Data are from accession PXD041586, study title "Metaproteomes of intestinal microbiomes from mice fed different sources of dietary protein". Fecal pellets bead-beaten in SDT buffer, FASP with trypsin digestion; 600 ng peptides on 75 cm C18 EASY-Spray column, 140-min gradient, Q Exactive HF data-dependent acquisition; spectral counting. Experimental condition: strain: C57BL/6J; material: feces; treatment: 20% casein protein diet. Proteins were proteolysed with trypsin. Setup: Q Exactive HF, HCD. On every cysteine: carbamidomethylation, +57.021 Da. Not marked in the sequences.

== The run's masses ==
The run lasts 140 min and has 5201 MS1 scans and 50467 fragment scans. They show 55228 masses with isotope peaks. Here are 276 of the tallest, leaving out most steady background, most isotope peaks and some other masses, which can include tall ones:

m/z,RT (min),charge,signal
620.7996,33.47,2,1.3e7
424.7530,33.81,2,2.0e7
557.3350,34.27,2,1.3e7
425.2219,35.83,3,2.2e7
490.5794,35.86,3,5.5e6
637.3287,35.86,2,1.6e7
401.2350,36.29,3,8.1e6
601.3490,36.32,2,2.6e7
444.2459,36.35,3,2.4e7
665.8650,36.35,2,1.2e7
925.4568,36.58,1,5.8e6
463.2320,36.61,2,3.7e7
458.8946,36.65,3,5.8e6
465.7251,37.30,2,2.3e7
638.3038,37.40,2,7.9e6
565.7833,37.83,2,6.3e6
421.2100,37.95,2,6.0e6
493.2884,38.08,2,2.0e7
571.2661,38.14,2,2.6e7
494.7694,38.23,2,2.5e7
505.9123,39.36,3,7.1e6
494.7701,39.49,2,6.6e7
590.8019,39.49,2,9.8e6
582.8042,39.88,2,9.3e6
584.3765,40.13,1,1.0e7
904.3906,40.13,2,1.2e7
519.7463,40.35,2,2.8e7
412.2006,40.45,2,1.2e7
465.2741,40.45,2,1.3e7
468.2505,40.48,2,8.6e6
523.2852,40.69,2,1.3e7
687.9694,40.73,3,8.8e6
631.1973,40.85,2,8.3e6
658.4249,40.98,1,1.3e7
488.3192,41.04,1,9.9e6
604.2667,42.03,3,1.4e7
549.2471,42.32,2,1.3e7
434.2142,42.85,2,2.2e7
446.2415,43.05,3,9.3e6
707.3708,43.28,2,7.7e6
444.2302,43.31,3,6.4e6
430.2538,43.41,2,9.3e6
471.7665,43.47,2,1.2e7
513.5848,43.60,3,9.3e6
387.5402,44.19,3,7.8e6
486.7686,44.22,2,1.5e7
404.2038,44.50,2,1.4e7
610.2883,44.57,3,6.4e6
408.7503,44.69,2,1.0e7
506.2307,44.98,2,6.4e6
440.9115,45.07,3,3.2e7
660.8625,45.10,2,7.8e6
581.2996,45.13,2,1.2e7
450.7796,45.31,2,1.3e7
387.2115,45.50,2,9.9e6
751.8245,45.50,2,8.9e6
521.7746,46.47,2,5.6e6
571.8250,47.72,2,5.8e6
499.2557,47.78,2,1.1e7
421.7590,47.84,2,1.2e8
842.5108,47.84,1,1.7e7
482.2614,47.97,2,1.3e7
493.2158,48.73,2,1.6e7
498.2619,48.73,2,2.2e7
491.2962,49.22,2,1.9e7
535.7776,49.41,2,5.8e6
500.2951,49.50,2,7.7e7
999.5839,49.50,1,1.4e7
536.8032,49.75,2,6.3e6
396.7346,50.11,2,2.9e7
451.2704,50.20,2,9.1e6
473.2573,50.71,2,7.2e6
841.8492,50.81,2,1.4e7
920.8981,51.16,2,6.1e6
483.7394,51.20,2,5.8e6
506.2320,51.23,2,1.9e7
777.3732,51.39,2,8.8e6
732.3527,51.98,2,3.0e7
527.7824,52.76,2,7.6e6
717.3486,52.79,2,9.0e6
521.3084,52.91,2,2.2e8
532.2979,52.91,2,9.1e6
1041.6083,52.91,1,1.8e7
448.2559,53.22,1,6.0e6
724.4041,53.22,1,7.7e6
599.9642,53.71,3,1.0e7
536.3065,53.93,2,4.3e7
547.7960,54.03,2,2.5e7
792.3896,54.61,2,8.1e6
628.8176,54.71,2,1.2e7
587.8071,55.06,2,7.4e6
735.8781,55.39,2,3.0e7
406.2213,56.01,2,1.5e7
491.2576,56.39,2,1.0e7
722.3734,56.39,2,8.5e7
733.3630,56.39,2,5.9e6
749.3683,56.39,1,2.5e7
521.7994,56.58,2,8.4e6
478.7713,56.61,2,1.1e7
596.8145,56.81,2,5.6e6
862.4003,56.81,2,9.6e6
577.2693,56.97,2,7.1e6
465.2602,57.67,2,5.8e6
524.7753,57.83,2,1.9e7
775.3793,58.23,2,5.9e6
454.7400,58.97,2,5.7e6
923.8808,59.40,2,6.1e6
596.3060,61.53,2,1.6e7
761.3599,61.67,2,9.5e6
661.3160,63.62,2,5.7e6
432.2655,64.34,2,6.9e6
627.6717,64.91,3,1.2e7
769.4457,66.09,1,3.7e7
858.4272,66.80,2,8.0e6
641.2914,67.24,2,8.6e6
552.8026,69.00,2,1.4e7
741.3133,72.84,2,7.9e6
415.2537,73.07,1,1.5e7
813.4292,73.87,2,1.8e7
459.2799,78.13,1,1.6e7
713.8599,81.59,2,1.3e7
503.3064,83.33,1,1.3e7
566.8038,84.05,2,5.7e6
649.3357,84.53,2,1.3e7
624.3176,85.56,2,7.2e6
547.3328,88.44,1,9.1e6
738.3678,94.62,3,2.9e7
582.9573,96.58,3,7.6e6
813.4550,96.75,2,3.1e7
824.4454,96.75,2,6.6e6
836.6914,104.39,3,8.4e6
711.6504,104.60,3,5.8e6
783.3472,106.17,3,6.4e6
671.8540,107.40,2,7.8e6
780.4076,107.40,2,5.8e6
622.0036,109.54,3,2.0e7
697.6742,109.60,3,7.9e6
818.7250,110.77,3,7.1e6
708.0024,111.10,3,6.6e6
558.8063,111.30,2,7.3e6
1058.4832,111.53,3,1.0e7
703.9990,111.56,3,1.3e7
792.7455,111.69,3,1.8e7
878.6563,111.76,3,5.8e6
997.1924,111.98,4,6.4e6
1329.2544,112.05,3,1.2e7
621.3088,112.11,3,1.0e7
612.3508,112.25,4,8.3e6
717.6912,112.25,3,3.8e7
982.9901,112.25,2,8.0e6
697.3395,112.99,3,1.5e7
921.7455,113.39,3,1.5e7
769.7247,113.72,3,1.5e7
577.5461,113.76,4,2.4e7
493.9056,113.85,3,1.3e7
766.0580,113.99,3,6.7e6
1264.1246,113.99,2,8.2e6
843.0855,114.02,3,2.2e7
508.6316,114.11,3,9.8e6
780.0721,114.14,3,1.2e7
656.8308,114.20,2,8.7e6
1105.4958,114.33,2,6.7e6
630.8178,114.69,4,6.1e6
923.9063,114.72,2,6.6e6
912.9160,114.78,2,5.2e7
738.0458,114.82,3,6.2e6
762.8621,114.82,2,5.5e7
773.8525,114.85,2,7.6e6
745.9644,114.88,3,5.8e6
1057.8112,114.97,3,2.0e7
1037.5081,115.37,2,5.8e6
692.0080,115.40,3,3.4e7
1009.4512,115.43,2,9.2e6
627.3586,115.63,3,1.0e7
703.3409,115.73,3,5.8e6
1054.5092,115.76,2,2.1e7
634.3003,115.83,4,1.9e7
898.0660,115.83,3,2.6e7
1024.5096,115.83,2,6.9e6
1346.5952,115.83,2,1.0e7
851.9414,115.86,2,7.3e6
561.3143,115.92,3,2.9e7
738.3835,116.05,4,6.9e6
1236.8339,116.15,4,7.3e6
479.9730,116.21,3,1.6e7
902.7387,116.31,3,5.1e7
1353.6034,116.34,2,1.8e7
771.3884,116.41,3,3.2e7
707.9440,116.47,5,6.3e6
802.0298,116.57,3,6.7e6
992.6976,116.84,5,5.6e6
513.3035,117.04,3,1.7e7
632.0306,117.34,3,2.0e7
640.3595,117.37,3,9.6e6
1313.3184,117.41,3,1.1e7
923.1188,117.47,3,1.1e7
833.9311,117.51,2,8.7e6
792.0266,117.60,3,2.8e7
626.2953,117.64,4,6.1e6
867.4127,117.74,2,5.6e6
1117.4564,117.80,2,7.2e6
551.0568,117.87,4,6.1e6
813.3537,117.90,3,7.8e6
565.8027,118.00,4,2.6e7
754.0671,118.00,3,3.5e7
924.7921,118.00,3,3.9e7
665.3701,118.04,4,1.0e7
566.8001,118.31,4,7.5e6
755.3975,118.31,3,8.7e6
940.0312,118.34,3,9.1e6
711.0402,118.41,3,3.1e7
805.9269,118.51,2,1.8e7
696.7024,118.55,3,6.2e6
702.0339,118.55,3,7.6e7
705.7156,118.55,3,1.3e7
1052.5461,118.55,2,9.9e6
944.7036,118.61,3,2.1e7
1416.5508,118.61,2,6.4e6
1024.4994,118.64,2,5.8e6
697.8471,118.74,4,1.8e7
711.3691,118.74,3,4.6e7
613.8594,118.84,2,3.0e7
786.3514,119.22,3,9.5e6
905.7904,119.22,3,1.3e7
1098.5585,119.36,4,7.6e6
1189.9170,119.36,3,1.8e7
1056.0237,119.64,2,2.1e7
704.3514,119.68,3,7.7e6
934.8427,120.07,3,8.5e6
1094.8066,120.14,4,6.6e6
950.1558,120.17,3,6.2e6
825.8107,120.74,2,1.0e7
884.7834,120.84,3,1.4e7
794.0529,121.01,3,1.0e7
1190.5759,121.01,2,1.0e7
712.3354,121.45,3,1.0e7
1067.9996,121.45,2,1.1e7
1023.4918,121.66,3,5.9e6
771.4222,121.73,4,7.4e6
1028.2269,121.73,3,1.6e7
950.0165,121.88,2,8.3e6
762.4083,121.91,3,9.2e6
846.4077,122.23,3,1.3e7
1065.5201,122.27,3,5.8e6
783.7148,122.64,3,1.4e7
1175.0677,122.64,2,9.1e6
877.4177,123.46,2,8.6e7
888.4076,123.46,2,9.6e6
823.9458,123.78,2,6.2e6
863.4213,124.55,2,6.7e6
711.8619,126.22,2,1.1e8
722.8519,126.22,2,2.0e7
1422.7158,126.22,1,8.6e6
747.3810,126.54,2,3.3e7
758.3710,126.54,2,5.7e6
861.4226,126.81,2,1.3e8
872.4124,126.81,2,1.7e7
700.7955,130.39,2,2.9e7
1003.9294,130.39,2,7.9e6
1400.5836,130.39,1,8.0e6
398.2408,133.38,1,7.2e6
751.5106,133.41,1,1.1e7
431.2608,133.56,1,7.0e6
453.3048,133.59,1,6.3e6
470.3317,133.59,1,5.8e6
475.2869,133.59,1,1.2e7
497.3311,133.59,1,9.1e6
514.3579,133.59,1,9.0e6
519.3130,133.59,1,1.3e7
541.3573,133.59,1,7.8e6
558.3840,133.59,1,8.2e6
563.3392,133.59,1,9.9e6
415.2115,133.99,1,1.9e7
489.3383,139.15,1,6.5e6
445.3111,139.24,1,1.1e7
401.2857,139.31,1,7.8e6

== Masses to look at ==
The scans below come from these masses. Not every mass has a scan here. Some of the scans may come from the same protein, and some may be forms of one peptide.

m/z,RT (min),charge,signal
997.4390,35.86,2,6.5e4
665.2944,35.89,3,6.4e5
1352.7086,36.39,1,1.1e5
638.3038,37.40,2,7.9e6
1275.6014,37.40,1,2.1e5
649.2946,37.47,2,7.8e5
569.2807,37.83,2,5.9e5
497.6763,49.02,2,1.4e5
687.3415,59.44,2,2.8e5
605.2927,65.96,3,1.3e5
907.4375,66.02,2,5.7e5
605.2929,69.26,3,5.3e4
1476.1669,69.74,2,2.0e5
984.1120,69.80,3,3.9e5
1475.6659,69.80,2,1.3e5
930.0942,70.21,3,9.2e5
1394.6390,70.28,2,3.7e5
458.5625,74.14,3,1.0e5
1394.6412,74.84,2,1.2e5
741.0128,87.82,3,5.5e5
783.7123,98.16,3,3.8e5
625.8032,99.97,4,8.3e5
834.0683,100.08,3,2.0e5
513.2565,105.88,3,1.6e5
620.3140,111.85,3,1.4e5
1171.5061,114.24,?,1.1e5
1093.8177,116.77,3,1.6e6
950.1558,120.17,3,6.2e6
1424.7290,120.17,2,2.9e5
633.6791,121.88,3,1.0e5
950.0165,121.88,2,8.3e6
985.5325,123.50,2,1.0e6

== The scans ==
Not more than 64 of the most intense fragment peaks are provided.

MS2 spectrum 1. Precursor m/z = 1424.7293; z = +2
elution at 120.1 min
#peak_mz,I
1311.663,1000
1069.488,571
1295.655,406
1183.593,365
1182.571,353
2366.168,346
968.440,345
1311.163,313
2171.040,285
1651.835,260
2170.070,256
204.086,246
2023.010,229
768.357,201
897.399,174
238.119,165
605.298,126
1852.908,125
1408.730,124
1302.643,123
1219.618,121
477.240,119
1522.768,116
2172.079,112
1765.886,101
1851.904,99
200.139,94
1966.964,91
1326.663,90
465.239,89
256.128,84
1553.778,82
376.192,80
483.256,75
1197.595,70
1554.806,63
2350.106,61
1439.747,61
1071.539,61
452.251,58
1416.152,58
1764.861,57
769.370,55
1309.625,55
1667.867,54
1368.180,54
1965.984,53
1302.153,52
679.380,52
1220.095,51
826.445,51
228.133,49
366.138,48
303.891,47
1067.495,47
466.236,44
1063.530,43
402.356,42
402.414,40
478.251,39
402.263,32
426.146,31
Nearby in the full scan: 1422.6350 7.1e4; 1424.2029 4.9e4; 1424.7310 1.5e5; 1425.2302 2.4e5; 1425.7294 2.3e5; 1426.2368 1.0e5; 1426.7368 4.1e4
Fragment assignments: 376.192: y3, 477.240: y4, 605.298: y5, 768.357: y6, 897.399: y7, 968.440: y8, 1069.488: y9, 1182.571: y10, 1295.655: y11, 1408.730: y12, 1522.768: y13, 1651.835: y14, 1965.984: y17, 2023.010: y18, 2170.070: y19, 2366.168: y21, 1183.593: y21++, 1311.163: y24++, 228.133: b2, 483.256: b5, 679.380: b7, 826.445: b8, 1326.663: b13, 1553.778: b15, 1302.153: y24-H2O++, 1302.643: y24-NH3++, 465.239: b5-H2O, 466.236: b5-NH3, 1067.495: b11-NH3, 1309.625: b13-NH3, 200.139: a2, 238.119: int. PSA-H2O, 256.128: int. PSA, 452.251: int. PSAPV
Peptide candidates:
#1 NLPSAPVFGNSIENILLTAEYQTSNR [very strong, 99%]

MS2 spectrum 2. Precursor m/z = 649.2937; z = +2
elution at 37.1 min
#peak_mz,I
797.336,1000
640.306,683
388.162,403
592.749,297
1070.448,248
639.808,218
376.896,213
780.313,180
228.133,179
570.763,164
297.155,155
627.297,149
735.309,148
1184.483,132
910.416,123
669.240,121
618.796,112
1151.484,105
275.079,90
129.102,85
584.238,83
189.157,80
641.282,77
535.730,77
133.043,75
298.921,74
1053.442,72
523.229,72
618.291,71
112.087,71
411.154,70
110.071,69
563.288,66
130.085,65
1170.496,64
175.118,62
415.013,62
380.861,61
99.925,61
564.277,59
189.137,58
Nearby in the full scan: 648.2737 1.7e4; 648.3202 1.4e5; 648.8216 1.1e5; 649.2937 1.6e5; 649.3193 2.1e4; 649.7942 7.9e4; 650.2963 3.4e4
Fragment assignments: 797.336: y7, 910.416: y8, 1070.448: y9, 535.730: y9++, 1184.483: y10, 592.749: y10++, 228.133: b2, 388.162: b3, 735.309: b6, 1151.484: b10, 129.102: y1-H2O, 130.085: y1-NH3, 780.313: y7-NH3, 584.238: y10-NH3++, 275.079: int. NC, 133.043: Imm-C(cam)
Peptide candidates:
#1 INCIPDQSSNK with a sodium ion in place of a proton (+21.982 Da) (unlocalised) [strong, 90%]

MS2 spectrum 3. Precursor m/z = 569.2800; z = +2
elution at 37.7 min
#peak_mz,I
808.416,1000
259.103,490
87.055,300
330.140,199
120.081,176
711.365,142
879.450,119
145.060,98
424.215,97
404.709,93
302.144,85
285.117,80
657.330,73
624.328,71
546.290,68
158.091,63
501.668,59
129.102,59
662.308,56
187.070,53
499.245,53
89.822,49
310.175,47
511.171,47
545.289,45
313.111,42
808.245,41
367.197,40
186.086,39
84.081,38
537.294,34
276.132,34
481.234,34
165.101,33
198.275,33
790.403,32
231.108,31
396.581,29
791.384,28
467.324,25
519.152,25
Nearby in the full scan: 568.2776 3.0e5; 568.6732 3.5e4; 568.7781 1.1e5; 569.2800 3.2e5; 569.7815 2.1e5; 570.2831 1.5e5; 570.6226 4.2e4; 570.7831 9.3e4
Fragment assignments: 310.175: y2, 424.215: y3, 537.294: y4, 624.328: y5, 711.365: y6, 808.416: y7, 404.709: y7++, 879.450: y8, 145.060: b2, 259.103: b3, 330.140: b4, 129.102: y1-H2O, 790.403: y7-H2O, 791.384: y7-NH3, 313.111: b4-NH3, 231.108: a3, 302.144: a4, 158.091: int. NA-CO, 186.086: int. NA, 499.245: int. PSSLN, 662.308: int. PSSLNY, 84.081: Imm-K-NH3, 87.055: Imm-N
Peptide candidates:
#1 SGNAPSSLNYK [very strong, 99%]

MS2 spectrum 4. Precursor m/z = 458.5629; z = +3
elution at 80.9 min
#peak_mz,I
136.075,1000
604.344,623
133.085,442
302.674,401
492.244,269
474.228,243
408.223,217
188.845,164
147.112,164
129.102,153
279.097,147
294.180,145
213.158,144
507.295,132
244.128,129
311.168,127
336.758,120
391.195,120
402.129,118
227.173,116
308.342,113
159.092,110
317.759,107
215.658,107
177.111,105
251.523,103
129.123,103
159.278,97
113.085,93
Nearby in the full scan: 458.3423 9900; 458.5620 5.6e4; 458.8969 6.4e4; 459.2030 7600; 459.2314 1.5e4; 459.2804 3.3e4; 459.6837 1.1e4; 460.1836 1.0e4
Fragment assignments: 147.112: y1, 294.180: y2, 408.223: y3, 507.295: y4, 604.344: y5, 302.674: y5++, 244.128: b2, 391.195: b3, 492.244: b4, 129.102: y1-H2O, 474.228: b4-H2O, 279.097: int. YD, 311.168: int. PVN, 136.075: Imm-Y
Peptide candidates:
#1 KDFTYDPVNFK [very strong, 99%]

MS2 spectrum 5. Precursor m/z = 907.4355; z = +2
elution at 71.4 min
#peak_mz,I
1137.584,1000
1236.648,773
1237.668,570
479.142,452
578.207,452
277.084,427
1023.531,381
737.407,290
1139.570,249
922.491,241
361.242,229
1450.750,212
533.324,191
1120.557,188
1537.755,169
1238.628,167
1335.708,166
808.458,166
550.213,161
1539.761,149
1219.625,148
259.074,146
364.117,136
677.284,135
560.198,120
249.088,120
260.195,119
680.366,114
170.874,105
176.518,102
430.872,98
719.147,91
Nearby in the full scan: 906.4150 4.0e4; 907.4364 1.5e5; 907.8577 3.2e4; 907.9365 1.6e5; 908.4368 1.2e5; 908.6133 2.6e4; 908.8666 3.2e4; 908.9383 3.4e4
Fragment assignments: 260.195: y2, 361.242: y3, 533.324: y5, 737.407: y7, 808.458: y8, 922.491: y9, 1023.531: y10, 1137.584: y11, 1236.648: y12, 1335.708: y13, 1450.750: y14, 1537.755: y15, 277.084: b2, 364.117: b3, 479.142: b4, 578.207: b5, 677.284: b6, 1120.557: y11-NH3, 1219.625: y12-NH3, 259.074: b2-H2O, 560.198: b5-H2O, 249.088: a2, 550.213: a5
Peptide candidates:
#1 M[+15.9949]ESDVVNTNAGFTATLK [very strong, 99%]

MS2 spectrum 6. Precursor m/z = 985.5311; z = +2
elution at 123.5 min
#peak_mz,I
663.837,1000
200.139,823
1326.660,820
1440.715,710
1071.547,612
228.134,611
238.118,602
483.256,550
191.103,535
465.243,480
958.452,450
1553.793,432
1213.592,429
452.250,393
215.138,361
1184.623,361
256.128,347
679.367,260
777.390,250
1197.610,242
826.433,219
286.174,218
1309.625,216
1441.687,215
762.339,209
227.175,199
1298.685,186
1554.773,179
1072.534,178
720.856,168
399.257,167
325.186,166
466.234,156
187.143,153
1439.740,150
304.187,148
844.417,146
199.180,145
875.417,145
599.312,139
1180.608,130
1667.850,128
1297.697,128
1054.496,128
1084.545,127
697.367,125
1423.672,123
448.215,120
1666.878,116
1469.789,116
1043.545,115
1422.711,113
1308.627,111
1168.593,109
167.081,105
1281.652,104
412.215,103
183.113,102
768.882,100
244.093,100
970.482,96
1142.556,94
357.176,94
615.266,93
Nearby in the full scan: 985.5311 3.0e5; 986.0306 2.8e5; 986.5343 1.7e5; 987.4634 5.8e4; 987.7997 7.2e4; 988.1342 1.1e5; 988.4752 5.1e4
Relative to scan 1, the neutral mass is about 878.40 Da lighter. Shared peaks include scan 1's b2, b5, b7, b8, b13 and b15.
Fragment assignments: 191.103: y2, 304.187: y3, 228.134: b2, 325.186: b3, 412.215: b4, 483.256: b5, 679.367: b7, 826.433: b8, 1084.545: b11, 1197.610: b12, 1326.660: b13, 1440.715: b14, 1553.793: b15, 1666.878: b16, 286.174: y3-H2O, 399.257: y4-H2O, 1469.789: y14-H2O, 465.243: b5-H2O, 466.234: b5-NH3, 1180.608: b12-NH3, 1309.625: b13-NH3, 1422.711: b14-H2O, 1423.672: b14-NH3, 200.139: a2, 187.143: int. LT-CO, 199.180: int. IL-CO, 215.138: int. LT, 227.175: int. IL, 238.118: int. PSA-H2O, 244.093: int. EN, 256.128: int. PSA, 357.176: int. IEN, 452.250: int. PSAPV
Peptide candidates:
#1 NLPSAPVFGNSIENILLTA [very strong, 99%]

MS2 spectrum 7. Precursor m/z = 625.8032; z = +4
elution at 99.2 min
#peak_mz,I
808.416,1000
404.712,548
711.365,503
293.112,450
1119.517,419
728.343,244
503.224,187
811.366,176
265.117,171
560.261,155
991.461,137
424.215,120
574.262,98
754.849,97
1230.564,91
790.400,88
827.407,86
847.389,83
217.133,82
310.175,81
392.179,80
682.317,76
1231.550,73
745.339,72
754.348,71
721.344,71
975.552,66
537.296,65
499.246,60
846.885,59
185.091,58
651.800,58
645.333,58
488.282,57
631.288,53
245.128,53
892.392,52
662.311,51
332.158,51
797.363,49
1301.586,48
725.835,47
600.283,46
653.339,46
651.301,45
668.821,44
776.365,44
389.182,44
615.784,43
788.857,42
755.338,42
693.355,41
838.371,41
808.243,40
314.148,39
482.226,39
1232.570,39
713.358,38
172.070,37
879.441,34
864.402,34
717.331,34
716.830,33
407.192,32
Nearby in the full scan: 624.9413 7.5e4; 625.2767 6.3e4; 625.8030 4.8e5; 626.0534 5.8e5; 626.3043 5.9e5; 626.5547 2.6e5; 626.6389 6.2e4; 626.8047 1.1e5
Compared with scan 3, this peptide measures about 1362.64 Da heavier. The peaks in common include scan 3's y2, y3, y4, y6, y7, y7++ and y8.
Fragment assignments: 310.175: y2, 424.215: y3, 537.296: y4, 711.365: y6, 808.416: y7, 404.712: y7++, 879.441: y8, 293.112: b2, 392.179: b3, 755.338: b6, 892.392: b7, 991.461: b8, 1119.517: b9, 560.261: b9++, 682.317: b11++, 725.835: b12++, 754.348: b13++, 811.366: b14++, 846.885: b15++, 407.192: y3-NH3, 693.355: y6-H2O, 790.400: y7-H2O, 600.283: b10-NH3++, 716.830: b12-H2O++, 717.331: b12-NH3++, 745.339: b13-H2O++, 838.371: b15-NH3++, 265.117: a2, 172.070: int. GN, 185.091: int. PS, 217.133: int. PF-CO, 245.128: int. PF, 314.148: int. PFS-H2O, 332.158: int. PFS, 389.182: int. PFSG, 499.246: int. PSSLN, 503.224: int. PFSGN, 574.262: int. PFSGNA, 662.311: int. PSSLNY, 728.343: int. PHEHVQ, 754.849: b13++ 13C, 847.389: b15++ 13C
Peptide candidates:
#1 YEVPHEHVQPFSGNAPSSLNYK [very strong, 99%]

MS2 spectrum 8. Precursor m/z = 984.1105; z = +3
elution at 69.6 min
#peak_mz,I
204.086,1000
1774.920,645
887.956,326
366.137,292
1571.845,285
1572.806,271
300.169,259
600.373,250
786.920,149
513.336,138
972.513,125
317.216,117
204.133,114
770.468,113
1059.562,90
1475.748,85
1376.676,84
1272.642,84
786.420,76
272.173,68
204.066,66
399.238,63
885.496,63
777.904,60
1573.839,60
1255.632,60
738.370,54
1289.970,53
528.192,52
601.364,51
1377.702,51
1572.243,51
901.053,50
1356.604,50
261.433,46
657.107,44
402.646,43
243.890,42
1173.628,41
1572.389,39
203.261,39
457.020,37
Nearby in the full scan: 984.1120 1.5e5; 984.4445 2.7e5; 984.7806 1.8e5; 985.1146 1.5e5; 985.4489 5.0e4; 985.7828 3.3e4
Fragment assignments: 204.133: y2, 317.216: y3, 513.336: y5, 600.373: y6, 770.468: y8, 885.496: y9, 1059.562: y11, 300.169: b2, 399.238: b3, 1255.632: b12, 272.173: a2, 204.086: HexNAc, 366.137: HexHexNAc, 528.192: Hex2HexNAc, 786.420: Y0++, 887.956: Y1++, 1571.845: Y0, 1774.920: Y1
Peptide candidates:
#1 IWVN[+1378.4757]SSDGISPVIGK [strong, 90%]

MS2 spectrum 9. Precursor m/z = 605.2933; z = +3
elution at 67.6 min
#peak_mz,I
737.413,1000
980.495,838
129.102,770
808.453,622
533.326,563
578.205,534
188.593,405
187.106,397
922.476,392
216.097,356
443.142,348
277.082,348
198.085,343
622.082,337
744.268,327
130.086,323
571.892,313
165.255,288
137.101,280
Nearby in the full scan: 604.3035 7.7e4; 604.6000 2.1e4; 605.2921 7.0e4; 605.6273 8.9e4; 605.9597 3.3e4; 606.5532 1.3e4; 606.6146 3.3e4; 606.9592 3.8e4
Same neutral mass as scan 5, in a different charge state, but 4 min earlier. Recurring here: scan 5's b2, b5, y5, y7, y8 and y9.
Fragment assignments: 533.326: y5, 737.413: y7, 808.453: y8, 922.476: y9, 277.082: b2, 578.205: b5, 129.102: y1-H2O, 130.086: y1-NH3
Peptide candidates:
#1 M[+15.9949]ESDVVNTNAGFTATLK [strong, 90%]

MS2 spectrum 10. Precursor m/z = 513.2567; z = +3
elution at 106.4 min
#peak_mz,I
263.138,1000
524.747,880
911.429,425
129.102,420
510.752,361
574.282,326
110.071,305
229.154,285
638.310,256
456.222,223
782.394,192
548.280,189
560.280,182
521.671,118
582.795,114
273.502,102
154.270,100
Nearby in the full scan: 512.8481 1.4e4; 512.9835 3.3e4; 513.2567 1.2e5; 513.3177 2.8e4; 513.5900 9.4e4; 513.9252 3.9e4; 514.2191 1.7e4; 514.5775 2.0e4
Fragment assignments: 263.138: y2, 548.280: b4, 782.394: b6, 911.429: b7, 456.222: b7++, 524.747: b8++, 574.282: b9++, 638.310: b10++, 110.071: Imm-H
Peptide candidates:
#1 RYEVPHEHVQPF [very strong, 99%]

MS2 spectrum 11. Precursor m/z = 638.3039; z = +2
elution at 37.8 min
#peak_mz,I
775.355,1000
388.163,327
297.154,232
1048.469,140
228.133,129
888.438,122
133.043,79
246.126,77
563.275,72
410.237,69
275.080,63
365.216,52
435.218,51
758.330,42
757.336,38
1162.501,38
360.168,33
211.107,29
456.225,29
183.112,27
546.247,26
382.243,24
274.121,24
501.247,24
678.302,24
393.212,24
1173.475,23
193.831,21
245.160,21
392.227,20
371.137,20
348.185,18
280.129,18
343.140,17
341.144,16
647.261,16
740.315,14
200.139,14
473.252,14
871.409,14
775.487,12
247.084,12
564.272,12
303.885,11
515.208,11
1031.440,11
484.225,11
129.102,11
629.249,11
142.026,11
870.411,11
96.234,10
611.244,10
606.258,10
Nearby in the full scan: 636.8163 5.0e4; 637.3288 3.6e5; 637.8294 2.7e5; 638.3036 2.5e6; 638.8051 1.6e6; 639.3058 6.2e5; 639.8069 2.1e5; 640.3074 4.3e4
Compared with scan 2, this peptide measures about 21.98 Da lighter. Shared peaks include that scan's b2 and b3. Moved by the same mass: that scan's y7 to 775.355, y8 to 888.438, y9 to 1048.469, y10 to 1162.501.
Fragment assignments: 348.185: y3, 435.218: y4, 563.275: y5, 678.302: y6, 775.355: y7, 888.438: y8, 1048.469: y9, 1162.501: y10, 228.133: b2, 388.163: b3, 501.247: b4, 129.102: y1-H2O, 546.247: y5-NH3, 758.330: y7-NH3, 871.409: y8-NH3, 1031.440: y9-NH3, 211.107: b2-NH3, 371.137: b3-NH3, 484.225: b4-NH3, 200.139: a2, 360.168: a3, 473.252: a4, 246.126: int. CI-CO, 247.084: int. NC-CO, 274.121: int. CI, 275.080: int. NC, 341.144: int. PDQ, 515.208: int. PDQSS, 629.249: int. PDQSSN, 133.043: Imm-C(cam)
Peptide candidates:
#1 INCIPDQSSNK [very strong, 99%]

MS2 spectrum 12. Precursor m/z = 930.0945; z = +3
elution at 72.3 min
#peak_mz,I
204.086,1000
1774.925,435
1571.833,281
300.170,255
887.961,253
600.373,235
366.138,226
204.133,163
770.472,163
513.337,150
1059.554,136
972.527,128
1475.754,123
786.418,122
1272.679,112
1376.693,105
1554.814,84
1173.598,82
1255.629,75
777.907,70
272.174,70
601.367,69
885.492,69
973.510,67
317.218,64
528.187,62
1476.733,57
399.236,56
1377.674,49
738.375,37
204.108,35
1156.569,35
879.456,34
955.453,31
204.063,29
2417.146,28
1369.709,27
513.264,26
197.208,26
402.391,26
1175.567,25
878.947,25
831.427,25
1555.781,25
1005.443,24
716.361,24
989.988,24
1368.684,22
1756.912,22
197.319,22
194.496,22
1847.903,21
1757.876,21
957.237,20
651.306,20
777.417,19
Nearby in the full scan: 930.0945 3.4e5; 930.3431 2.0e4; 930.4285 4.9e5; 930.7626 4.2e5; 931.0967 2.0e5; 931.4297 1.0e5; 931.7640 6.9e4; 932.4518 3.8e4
Fragment assignments: 204.133: y2, 317.218: y3, 513.337: y5, 600.373: y6, 770.472: y8, 885.492: y9, 972.527: y10, 1059.554: y11, 1173.598: y12, 1272.679: y13, 300.170: b2, 399.236: b3, 1156.569: b11, 1255.629: b12, 955.453: b9-NH3, 272.174: a2, 204.086: HexNAc, 366.138: HexHexNAc, 528.187: Hex2HexNAc, 786.418: Y0++, 887.961: Y1++, 1571.833: Y0, 1774.925: Y1
Peptide candidates:
#1 IWVN[+1216.4229]SSDGISPVIGK [strong, 90%]

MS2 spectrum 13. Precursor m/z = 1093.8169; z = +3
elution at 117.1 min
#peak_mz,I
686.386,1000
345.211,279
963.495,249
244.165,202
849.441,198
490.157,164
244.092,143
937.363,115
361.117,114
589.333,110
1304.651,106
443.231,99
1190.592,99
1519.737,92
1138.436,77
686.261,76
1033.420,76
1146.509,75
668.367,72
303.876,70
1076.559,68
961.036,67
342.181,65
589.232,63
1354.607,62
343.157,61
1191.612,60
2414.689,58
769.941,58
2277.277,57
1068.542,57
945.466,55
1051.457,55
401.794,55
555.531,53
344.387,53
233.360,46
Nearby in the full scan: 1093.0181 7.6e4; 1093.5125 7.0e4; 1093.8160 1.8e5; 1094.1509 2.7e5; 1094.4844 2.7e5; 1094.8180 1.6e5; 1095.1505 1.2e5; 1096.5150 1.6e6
Fragment assignments: 244.165: y2, 345.211: y3, 589.333: y5, 686.386: y6, 849.441: y7, 963.495: y8, 1076.559: y9, 1190.592: y10, 1304.651: y11, 1519.737: y13, 361.117: b3, 490.157: b4, 589.232: b5, 937.363: b8, 668.367: y6-H2O, 945.466: y8-H2O, 1033.420: b9-NH3, 244.092: int. NE, 342.181: int. PPF, 343.157: int. NEV
Peptide candidates:
#1 DMNEVSNFIDGSFSGCSQNNLNYPPFTPK [strong, 90%]

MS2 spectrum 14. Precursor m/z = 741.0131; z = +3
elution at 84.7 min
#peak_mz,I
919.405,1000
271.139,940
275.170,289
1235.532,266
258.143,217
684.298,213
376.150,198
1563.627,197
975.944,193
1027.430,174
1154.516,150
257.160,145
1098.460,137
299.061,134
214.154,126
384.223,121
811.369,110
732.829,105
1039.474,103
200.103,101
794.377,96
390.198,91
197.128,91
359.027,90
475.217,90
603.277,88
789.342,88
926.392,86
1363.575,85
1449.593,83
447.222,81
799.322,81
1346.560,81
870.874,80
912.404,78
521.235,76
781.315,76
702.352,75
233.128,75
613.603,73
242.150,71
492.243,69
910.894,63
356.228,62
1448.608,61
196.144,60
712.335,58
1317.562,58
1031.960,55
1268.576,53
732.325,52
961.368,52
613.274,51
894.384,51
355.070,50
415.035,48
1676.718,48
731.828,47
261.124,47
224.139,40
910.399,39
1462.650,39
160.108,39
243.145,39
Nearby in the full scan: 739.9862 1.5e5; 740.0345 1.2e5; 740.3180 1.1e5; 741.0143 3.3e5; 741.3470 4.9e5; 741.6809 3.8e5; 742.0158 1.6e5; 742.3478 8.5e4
Fragment assignments: 275.170: y2, 390.198: y3, 521.235: y4, 261.124: y4++, 684.298: y5, 799.322: y6, 912.404: y7, 1027.430: y8, 1098.460: y9, 1235.532: y10, 1363.575: y11, 1462.650: y12, 731.828: y12++, 789.342: y13++, 870.874: y14++, 919.405: y15++, 975.944: y16++, 271.139: b3, 384.223: b4, 257.160: y2-H2O, 258.143: y2-NH3, 781.315: y6-H2O, 894.384: y7-H2O, 1346.560: y11-NH3, 910.399: y15-H2O++, 910.894: y15-NH3++, 243.145: a3, 356.228: a4, 200.103: int. AQ, 214.154: int. QL-CO, 242.150: int. QL, 376.150: int. PYD, 475.217: int. PYDV, 603.277: int. PYDVQ, 732.325: y12++ 13C
Peptide candidates:
#1 AAQLPYDVQHADIDYMDQK [very strong, 99%]

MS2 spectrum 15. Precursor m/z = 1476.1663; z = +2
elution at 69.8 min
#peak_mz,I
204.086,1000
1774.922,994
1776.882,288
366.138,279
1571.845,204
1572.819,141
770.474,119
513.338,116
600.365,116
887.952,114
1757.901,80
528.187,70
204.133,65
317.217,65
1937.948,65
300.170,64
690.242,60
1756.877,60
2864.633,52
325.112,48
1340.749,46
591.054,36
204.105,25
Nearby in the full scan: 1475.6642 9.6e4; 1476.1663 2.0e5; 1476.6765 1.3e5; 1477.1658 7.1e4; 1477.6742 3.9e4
Fragment assignments: 204.133: y2, 317.217: y3, 513.338: y5, 600.365: y6, 770.474: y8, 300.170: b2, 204.086: HexNAc, 366.138: HexHexNAc, 528.187: Hex2HexNAc, 1571.845: Y0, 1774.922: Y1
Peptide candidates:
#1 IWVN[+1378.4757]SSDGISPVIGK selected as M+1 [strong, 90%]

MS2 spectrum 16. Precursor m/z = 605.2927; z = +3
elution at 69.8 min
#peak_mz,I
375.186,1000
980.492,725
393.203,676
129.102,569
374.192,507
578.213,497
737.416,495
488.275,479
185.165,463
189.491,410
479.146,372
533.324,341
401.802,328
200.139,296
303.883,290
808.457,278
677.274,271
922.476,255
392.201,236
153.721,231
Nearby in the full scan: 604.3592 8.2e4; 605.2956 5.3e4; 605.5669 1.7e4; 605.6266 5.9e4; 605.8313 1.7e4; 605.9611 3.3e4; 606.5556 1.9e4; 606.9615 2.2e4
The same neutral mass as scan 5, in a different charge state, but 2 min earlier. The peaks in common include scan 5's b4, b5, b6, y5, y7 and y8.
Fragment assignments: 533.324: y5, 737.416: y7, 808.457: y8, 479.146: b4, 578.213: b5, 677.274: b6, 129.102: y1-H2O
Peptide candidates:
#1 M[+15.9949]ESDVVNTNAGFTATLK [strong, 90%]

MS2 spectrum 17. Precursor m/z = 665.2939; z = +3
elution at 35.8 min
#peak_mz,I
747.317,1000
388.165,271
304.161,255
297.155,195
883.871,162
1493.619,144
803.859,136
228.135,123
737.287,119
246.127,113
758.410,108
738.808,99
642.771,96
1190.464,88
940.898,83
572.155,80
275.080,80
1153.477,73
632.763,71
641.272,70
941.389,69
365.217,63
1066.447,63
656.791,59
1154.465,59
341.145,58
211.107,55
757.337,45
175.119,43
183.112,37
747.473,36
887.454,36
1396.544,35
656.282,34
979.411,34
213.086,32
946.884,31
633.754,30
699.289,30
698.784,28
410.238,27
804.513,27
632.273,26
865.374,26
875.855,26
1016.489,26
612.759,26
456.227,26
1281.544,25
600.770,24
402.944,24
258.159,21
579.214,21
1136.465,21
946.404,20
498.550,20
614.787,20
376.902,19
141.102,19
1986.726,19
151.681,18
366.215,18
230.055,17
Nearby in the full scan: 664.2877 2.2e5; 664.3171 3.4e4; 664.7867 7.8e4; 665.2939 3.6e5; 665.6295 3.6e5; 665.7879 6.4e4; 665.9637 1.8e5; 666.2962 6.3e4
Compared with scan 11, this peptide measures about 718.27 Da heavier. Recurring here: scan 11's b2 and b3. Shifted by that mass: that scan's y3 to 1066.447 (y9 here), y4 to 1153.477 (y10 here), y5 to 1281.544 (y11 here), y7 to 1493.619 (y13 here).
Fragment assignments: 175.119: y1, 304.161: y2, 579.214: y4, 737.287: y6, 865.374: y7, 979.411: y8, 1066.447: y9, 1153.477: y10, 1281.544: y11, 641.272: y11++, 698.784: y12++, 1493.619: y13, 747.317: y13++, 803.859: y14++, 883.871: y15++, 940.898: y16++, 228.135: b2, 388.165: b3, 1136.465: y10-NH3, 632.273: y11-H2O++, 632.763: y11-NH3++, 738.808: y13-NH3++, 211.107: b2-NH3, 213.086: int. PD, 275.080: int. NC, 341.145: int. PDQ, 699.289: y12++ 13C
Peptide candidates:
#1 INCIPDQSSNKGTCDER [very strong, 99%]

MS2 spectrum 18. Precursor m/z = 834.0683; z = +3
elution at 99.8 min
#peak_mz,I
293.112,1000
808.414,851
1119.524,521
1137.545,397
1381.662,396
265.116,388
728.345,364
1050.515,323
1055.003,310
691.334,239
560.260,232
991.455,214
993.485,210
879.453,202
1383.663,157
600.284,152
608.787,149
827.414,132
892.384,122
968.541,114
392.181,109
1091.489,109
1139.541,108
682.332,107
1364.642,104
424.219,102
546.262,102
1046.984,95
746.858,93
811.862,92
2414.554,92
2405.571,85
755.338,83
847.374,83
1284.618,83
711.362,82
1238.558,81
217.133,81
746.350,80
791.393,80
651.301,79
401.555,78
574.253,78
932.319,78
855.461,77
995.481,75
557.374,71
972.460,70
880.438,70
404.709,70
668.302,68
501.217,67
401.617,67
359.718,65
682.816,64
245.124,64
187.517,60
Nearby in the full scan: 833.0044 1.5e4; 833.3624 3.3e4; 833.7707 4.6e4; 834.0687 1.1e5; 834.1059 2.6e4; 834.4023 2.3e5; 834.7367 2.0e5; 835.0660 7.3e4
Same neutral mass as scan 7, at another charge. Recurring here: scan 7's b8, b9, b9++, y3, y6, y7, y7++ and y8.
Fragment assignments: 424.219: y3, 711.362: y6, 808.414: y7, 404.709: y7++, 879.453: y8, 993.485: y9, 1050.515: y10, 1137.545: y11, 1284.618: y12, 1381.662: y13, 691.334: y13++, 1055.003: y19++, 293.112: b2, 392.181: b3, 755.338: b6, 892.384: b7, 991.455: b8, 1119.524: b9, 560.260: b9++, 608.787: b10++, 791.393: y7-NH3, 1364.642: y13-NH3, 682.816: y13-NH3++, 746.350: y14-H2O++, 746.858: y14-NH3++, 265.116: a2, 217.133: int. PF-CO, 245.124: int. PF, 501.217: int. PHEH, 600.284: int. PHEHV, 728.345: int. PHEHVQ
Peptide candidates:
#1 YEVPHEHVQPFSGNAPSSLNYK [very strong, 99%]

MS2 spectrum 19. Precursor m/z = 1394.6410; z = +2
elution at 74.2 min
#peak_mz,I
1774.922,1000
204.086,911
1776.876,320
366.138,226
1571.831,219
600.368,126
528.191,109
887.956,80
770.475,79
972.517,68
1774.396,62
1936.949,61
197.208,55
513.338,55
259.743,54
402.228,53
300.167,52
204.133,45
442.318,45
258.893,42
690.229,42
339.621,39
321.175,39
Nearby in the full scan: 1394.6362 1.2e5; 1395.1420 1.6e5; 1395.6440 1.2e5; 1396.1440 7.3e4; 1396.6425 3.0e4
Fragment assignments: 204.133: y2, 513.338: y5, 600.368: y6, 770.475: y8, 972.517: y10, 300.167: b2, 204.086: HexNAc, 366.138: HexHexNAc, 528.191: Hex2HexNAc, 887.956: Y1++, 1571.831: Y0, 1774.922: Y1
Peptide candidates:
#1 IWVN[+1216.4229]SSDGISPVIGK [strong, 90%]

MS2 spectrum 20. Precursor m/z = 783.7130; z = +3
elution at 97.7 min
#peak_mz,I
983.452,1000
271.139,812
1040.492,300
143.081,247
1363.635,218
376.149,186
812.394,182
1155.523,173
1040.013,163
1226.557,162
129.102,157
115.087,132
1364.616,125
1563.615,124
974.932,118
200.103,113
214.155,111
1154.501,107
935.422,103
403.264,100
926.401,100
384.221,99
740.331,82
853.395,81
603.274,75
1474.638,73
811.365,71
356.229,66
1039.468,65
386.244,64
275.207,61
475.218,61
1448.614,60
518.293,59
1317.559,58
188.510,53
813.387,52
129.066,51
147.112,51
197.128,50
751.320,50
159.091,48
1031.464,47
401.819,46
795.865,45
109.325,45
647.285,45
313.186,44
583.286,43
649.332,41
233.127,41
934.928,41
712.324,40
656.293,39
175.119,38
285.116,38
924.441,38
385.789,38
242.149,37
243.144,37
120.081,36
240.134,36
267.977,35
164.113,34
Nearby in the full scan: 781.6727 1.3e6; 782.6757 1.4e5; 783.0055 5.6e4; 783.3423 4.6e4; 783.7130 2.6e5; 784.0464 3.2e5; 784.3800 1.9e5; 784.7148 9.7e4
Compared with scan 14, this peptide measures about 128.10 Da heavier. The peaks in common include scan 14's b3 and b4. Shifted by that mass: scan 14's y2 to 403.264 (y3 here), y3 to 518.293 (y4 here), y4 to 649.332 (y5 here), y5 to 812.394 (y6 here), y7 to 1040.492 (y8 here).
Fragment assignments: 147.112: y1, 275.207: y2, 403.264: y3, 518.293: y4, 649.332: y5, 812.394: y6, 1040.492: y8, 1155.523: y9, 1226.557: y10, 1363.635: y11, 853.395: y14++, 934.928: y15++, 983.452: y16++, 143.081: b2, 271.139: b3, 384.221: b4, 129.102: y1-H2O, 386.244: y3-NH3, 1474.638: y12-NH3, 926.401: y15-NH3++, 974.932: y16-NH3++, 1031.464: y17-NH3++, 115.087: a2, 243.144: a3, 356.229: a4, 200.103: int. AQ, 214.155: int. QL-CO, 242.149: int. QL, 313.186: int. AQL, 376.149: int. PYD, 475.218: int. PYDV, 603.274: int. PYDVQ, 740.331: int. PYDVQH
Peptide candidates:
#1 AAQLPYDVQHADIDYMDQKK [very strong, 99%]

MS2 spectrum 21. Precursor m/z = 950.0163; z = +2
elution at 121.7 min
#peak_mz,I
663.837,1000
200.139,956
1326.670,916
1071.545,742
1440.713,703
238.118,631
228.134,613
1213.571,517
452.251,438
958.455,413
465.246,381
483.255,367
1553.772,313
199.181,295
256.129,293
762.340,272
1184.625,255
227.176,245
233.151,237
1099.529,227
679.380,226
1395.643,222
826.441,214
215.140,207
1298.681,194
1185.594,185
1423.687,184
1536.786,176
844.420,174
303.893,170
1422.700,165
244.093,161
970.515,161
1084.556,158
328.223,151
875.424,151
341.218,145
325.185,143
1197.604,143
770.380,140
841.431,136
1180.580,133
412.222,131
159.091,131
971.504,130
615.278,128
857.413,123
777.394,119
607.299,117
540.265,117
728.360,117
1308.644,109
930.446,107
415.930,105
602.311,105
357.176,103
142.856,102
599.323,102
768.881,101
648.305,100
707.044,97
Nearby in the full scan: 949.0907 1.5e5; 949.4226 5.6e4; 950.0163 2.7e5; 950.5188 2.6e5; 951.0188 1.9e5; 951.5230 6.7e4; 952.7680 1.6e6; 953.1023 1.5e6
Relative to scan 6, the neutral mass is about 71.03 Da lighter. Shared peaks include scan 6's b5, b7, b8, b11, b12, b13, b14 and b15. Moved by the same mass: that scan's y3 to 233.151 (y2 here).
Fragment assignments: 233.151: y2, 228.134: b2, 325.185: b3, 412.222: b4, 483.255: b5, 679.380: b7, 826.441: b8, 1084.556: b11, 1197.604: b12, 1326.670: b13, 1440.713: b14, 1553.772: b15, 215.140: y2-H2O, 328.223: y3-H2O, 465.246: b5-H2O, 1180.580: b12-NH3, 1308.644: b13-H2O, 1422.700: b14-H2O, 1423.687: b14-NH3, 1536.786: b15-NH3, 200.139: a2, 1298.681: a13, 199.181: int. IL-CO, 227.176: int. IL, 238.118: int. PSA-H2O, 244.093: int. EN, 256.129: int. PSA, 341.218: int. NIL, 357.176: int. IEN, 452.251: int. PSAPV, 599.323: int. PSAPVF
Peptide candidates:
#1 NLPSAPVFGNSIENILLT [very strong, 99%]

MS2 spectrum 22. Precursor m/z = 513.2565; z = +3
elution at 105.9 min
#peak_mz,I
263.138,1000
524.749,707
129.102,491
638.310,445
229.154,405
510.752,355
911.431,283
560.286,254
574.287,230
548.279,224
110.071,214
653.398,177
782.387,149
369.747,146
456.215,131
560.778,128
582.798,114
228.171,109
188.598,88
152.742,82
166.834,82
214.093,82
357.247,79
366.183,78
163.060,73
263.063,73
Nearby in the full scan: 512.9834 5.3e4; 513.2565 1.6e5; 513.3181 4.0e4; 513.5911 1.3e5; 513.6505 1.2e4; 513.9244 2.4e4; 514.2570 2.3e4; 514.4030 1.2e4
The same precursor as scan 10 and at about the same time. Shared peaks include scan 10's b4, b6, b7, b7++, b8++, b9++, b10++ and y2.
Fragment assignments: 263.138: y2, 548.279: b4, 782.387: b6, 911.431: b7, 456.215: b7++, 524.749: b8++, 574.287: b9++, 638.310: b10++, 110.071: Imm-H
Peptide candidates:
#1 RYEVPHEHVQPF [very strong, 99%]

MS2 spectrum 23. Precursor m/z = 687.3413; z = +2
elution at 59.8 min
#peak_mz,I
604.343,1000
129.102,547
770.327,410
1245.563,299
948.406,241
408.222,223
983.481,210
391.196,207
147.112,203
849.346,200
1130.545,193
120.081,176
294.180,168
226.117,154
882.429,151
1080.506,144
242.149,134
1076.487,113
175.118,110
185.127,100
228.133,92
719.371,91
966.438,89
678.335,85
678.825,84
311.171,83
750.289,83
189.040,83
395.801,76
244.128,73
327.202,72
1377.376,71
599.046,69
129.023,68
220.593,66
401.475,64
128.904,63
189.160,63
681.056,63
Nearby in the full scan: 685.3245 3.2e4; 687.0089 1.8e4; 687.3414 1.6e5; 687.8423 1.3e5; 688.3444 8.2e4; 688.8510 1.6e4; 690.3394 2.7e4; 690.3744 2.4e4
Same neutral mass as scan 4, at another charge, but 21 min earlier. Recurring here: scan 4's b2, b3, y1, y2, y3 and y5.
Fragment assignments: 147.112: y1, 294.180: y2, 408.222: y3, 604.343: y5, 719.371: y6, 882.429: y7, 983.481: y8, 1130.545: y9, 1245.563: y10, 244.128: b2, 391.196: b3, 770.327: b6, 966.438: b8, 1080.506: b9, 129.102: y1-H2O, 226.117: b2-H2O, 678.335: parent-H2O++, 678.825: parent-NH3++, 311.171: int. PVN, 120.081: Imm-F
Peptide candidates:
#1 KDFTYDPVNFK [very strong, 99%]

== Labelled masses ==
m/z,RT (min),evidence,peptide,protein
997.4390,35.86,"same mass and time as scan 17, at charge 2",INCIPDQSSNKGTCDER,Mgam
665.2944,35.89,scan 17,INCIPDQSSNKGTCDER,Mgam
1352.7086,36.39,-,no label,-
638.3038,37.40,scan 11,INCIPDQSSNK,Mgam
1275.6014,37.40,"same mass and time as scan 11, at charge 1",INCIPDQSSNK,Mgam
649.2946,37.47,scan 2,"INCIPDQSSNK, carrying a sodium ion in place of a proton (+21.982 Da) at an undetermined site",Mgam
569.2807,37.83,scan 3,SGNAPSSLNYK,Mgam
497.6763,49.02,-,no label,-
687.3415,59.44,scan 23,KDFTYDPVNFK,Mgam
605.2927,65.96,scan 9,M[+15.9949]ESDVVNTNAGFTATLK,Mgam
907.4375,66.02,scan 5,M[+15.9949]ESDVVNTNAGFTATLK,Mgam
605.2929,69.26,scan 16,M[+15.9949]ESDVVNTNAGFTATLK,Mgam
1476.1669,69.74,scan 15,IWVN[+1378.4757]SSDGISPVIGK selected as M+1,Mgam
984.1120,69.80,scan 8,IWVN[+1378.4757]SSDGISPVIGK,Mgam
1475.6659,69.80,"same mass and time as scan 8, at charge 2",IWVN[+1378.4757]SSDGISPVIGK,Mgam
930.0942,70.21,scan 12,IWVN[+1216.4229]SSDGISPVIGK,Mgam
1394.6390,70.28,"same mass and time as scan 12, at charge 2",IWVN[+1216.4229]SSDGISPVIGK,Mgam
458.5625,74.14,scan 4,KDFTYDPVNFK,Mgam
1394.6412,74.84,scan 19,IWVN[+1216.4229]SSDGISPVIGK,Mgam
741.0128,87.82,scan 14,AAQLPYDVQHADIDYMDQK,Mgam
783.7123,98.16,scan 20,AAQLPYDVQHADIDYMDQKK,Mgam
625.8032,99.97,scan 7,YEVPHEHVQPFSGNAPSSLNYK,Mgam
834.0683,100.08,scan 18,YEVPHEHVQPFSGNAPSSLNYK,Mgam
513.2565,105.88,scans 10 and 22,RYEVPHEHVQPF,Mgam
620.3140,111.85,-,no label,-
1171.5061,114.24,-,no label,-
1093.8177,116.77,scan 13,DMNEVSNFIDGSFSGCSQNNLNYPPFTPK,Mgam
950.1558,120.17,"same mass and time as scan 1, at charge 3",NLPSAPVFGNSIENILLTAEYQTSNR,Mgam
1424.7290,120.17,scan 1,NLPSAPVFGNSIENILLTAEYQTSNR,Mgam
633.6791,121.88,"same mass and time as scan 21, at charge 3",NLPSAPVFGNSIENILLT,Mgam
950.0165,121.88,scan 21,NLPSAPVFGNSIENILLT,Mgam
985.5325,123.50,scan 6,NLPSAPVFGNSIENILLTA,Mgam

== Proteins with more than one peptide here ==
- Scans 1, 2, 3, 4, 5, 6, 7, 8, 9, 10, 11, 12, 13, 14, 15, 16, 17, 18, 19, 20, 21, 22 and 23: 14 peptides of Sucrase-isomaltase, intestinal (Mgam, A0A571BF69, Mus musculus). These scans cover residues 74-90, 114-156, 168-190, 376-405, 450-464 and 503-531 of its 3616 residues.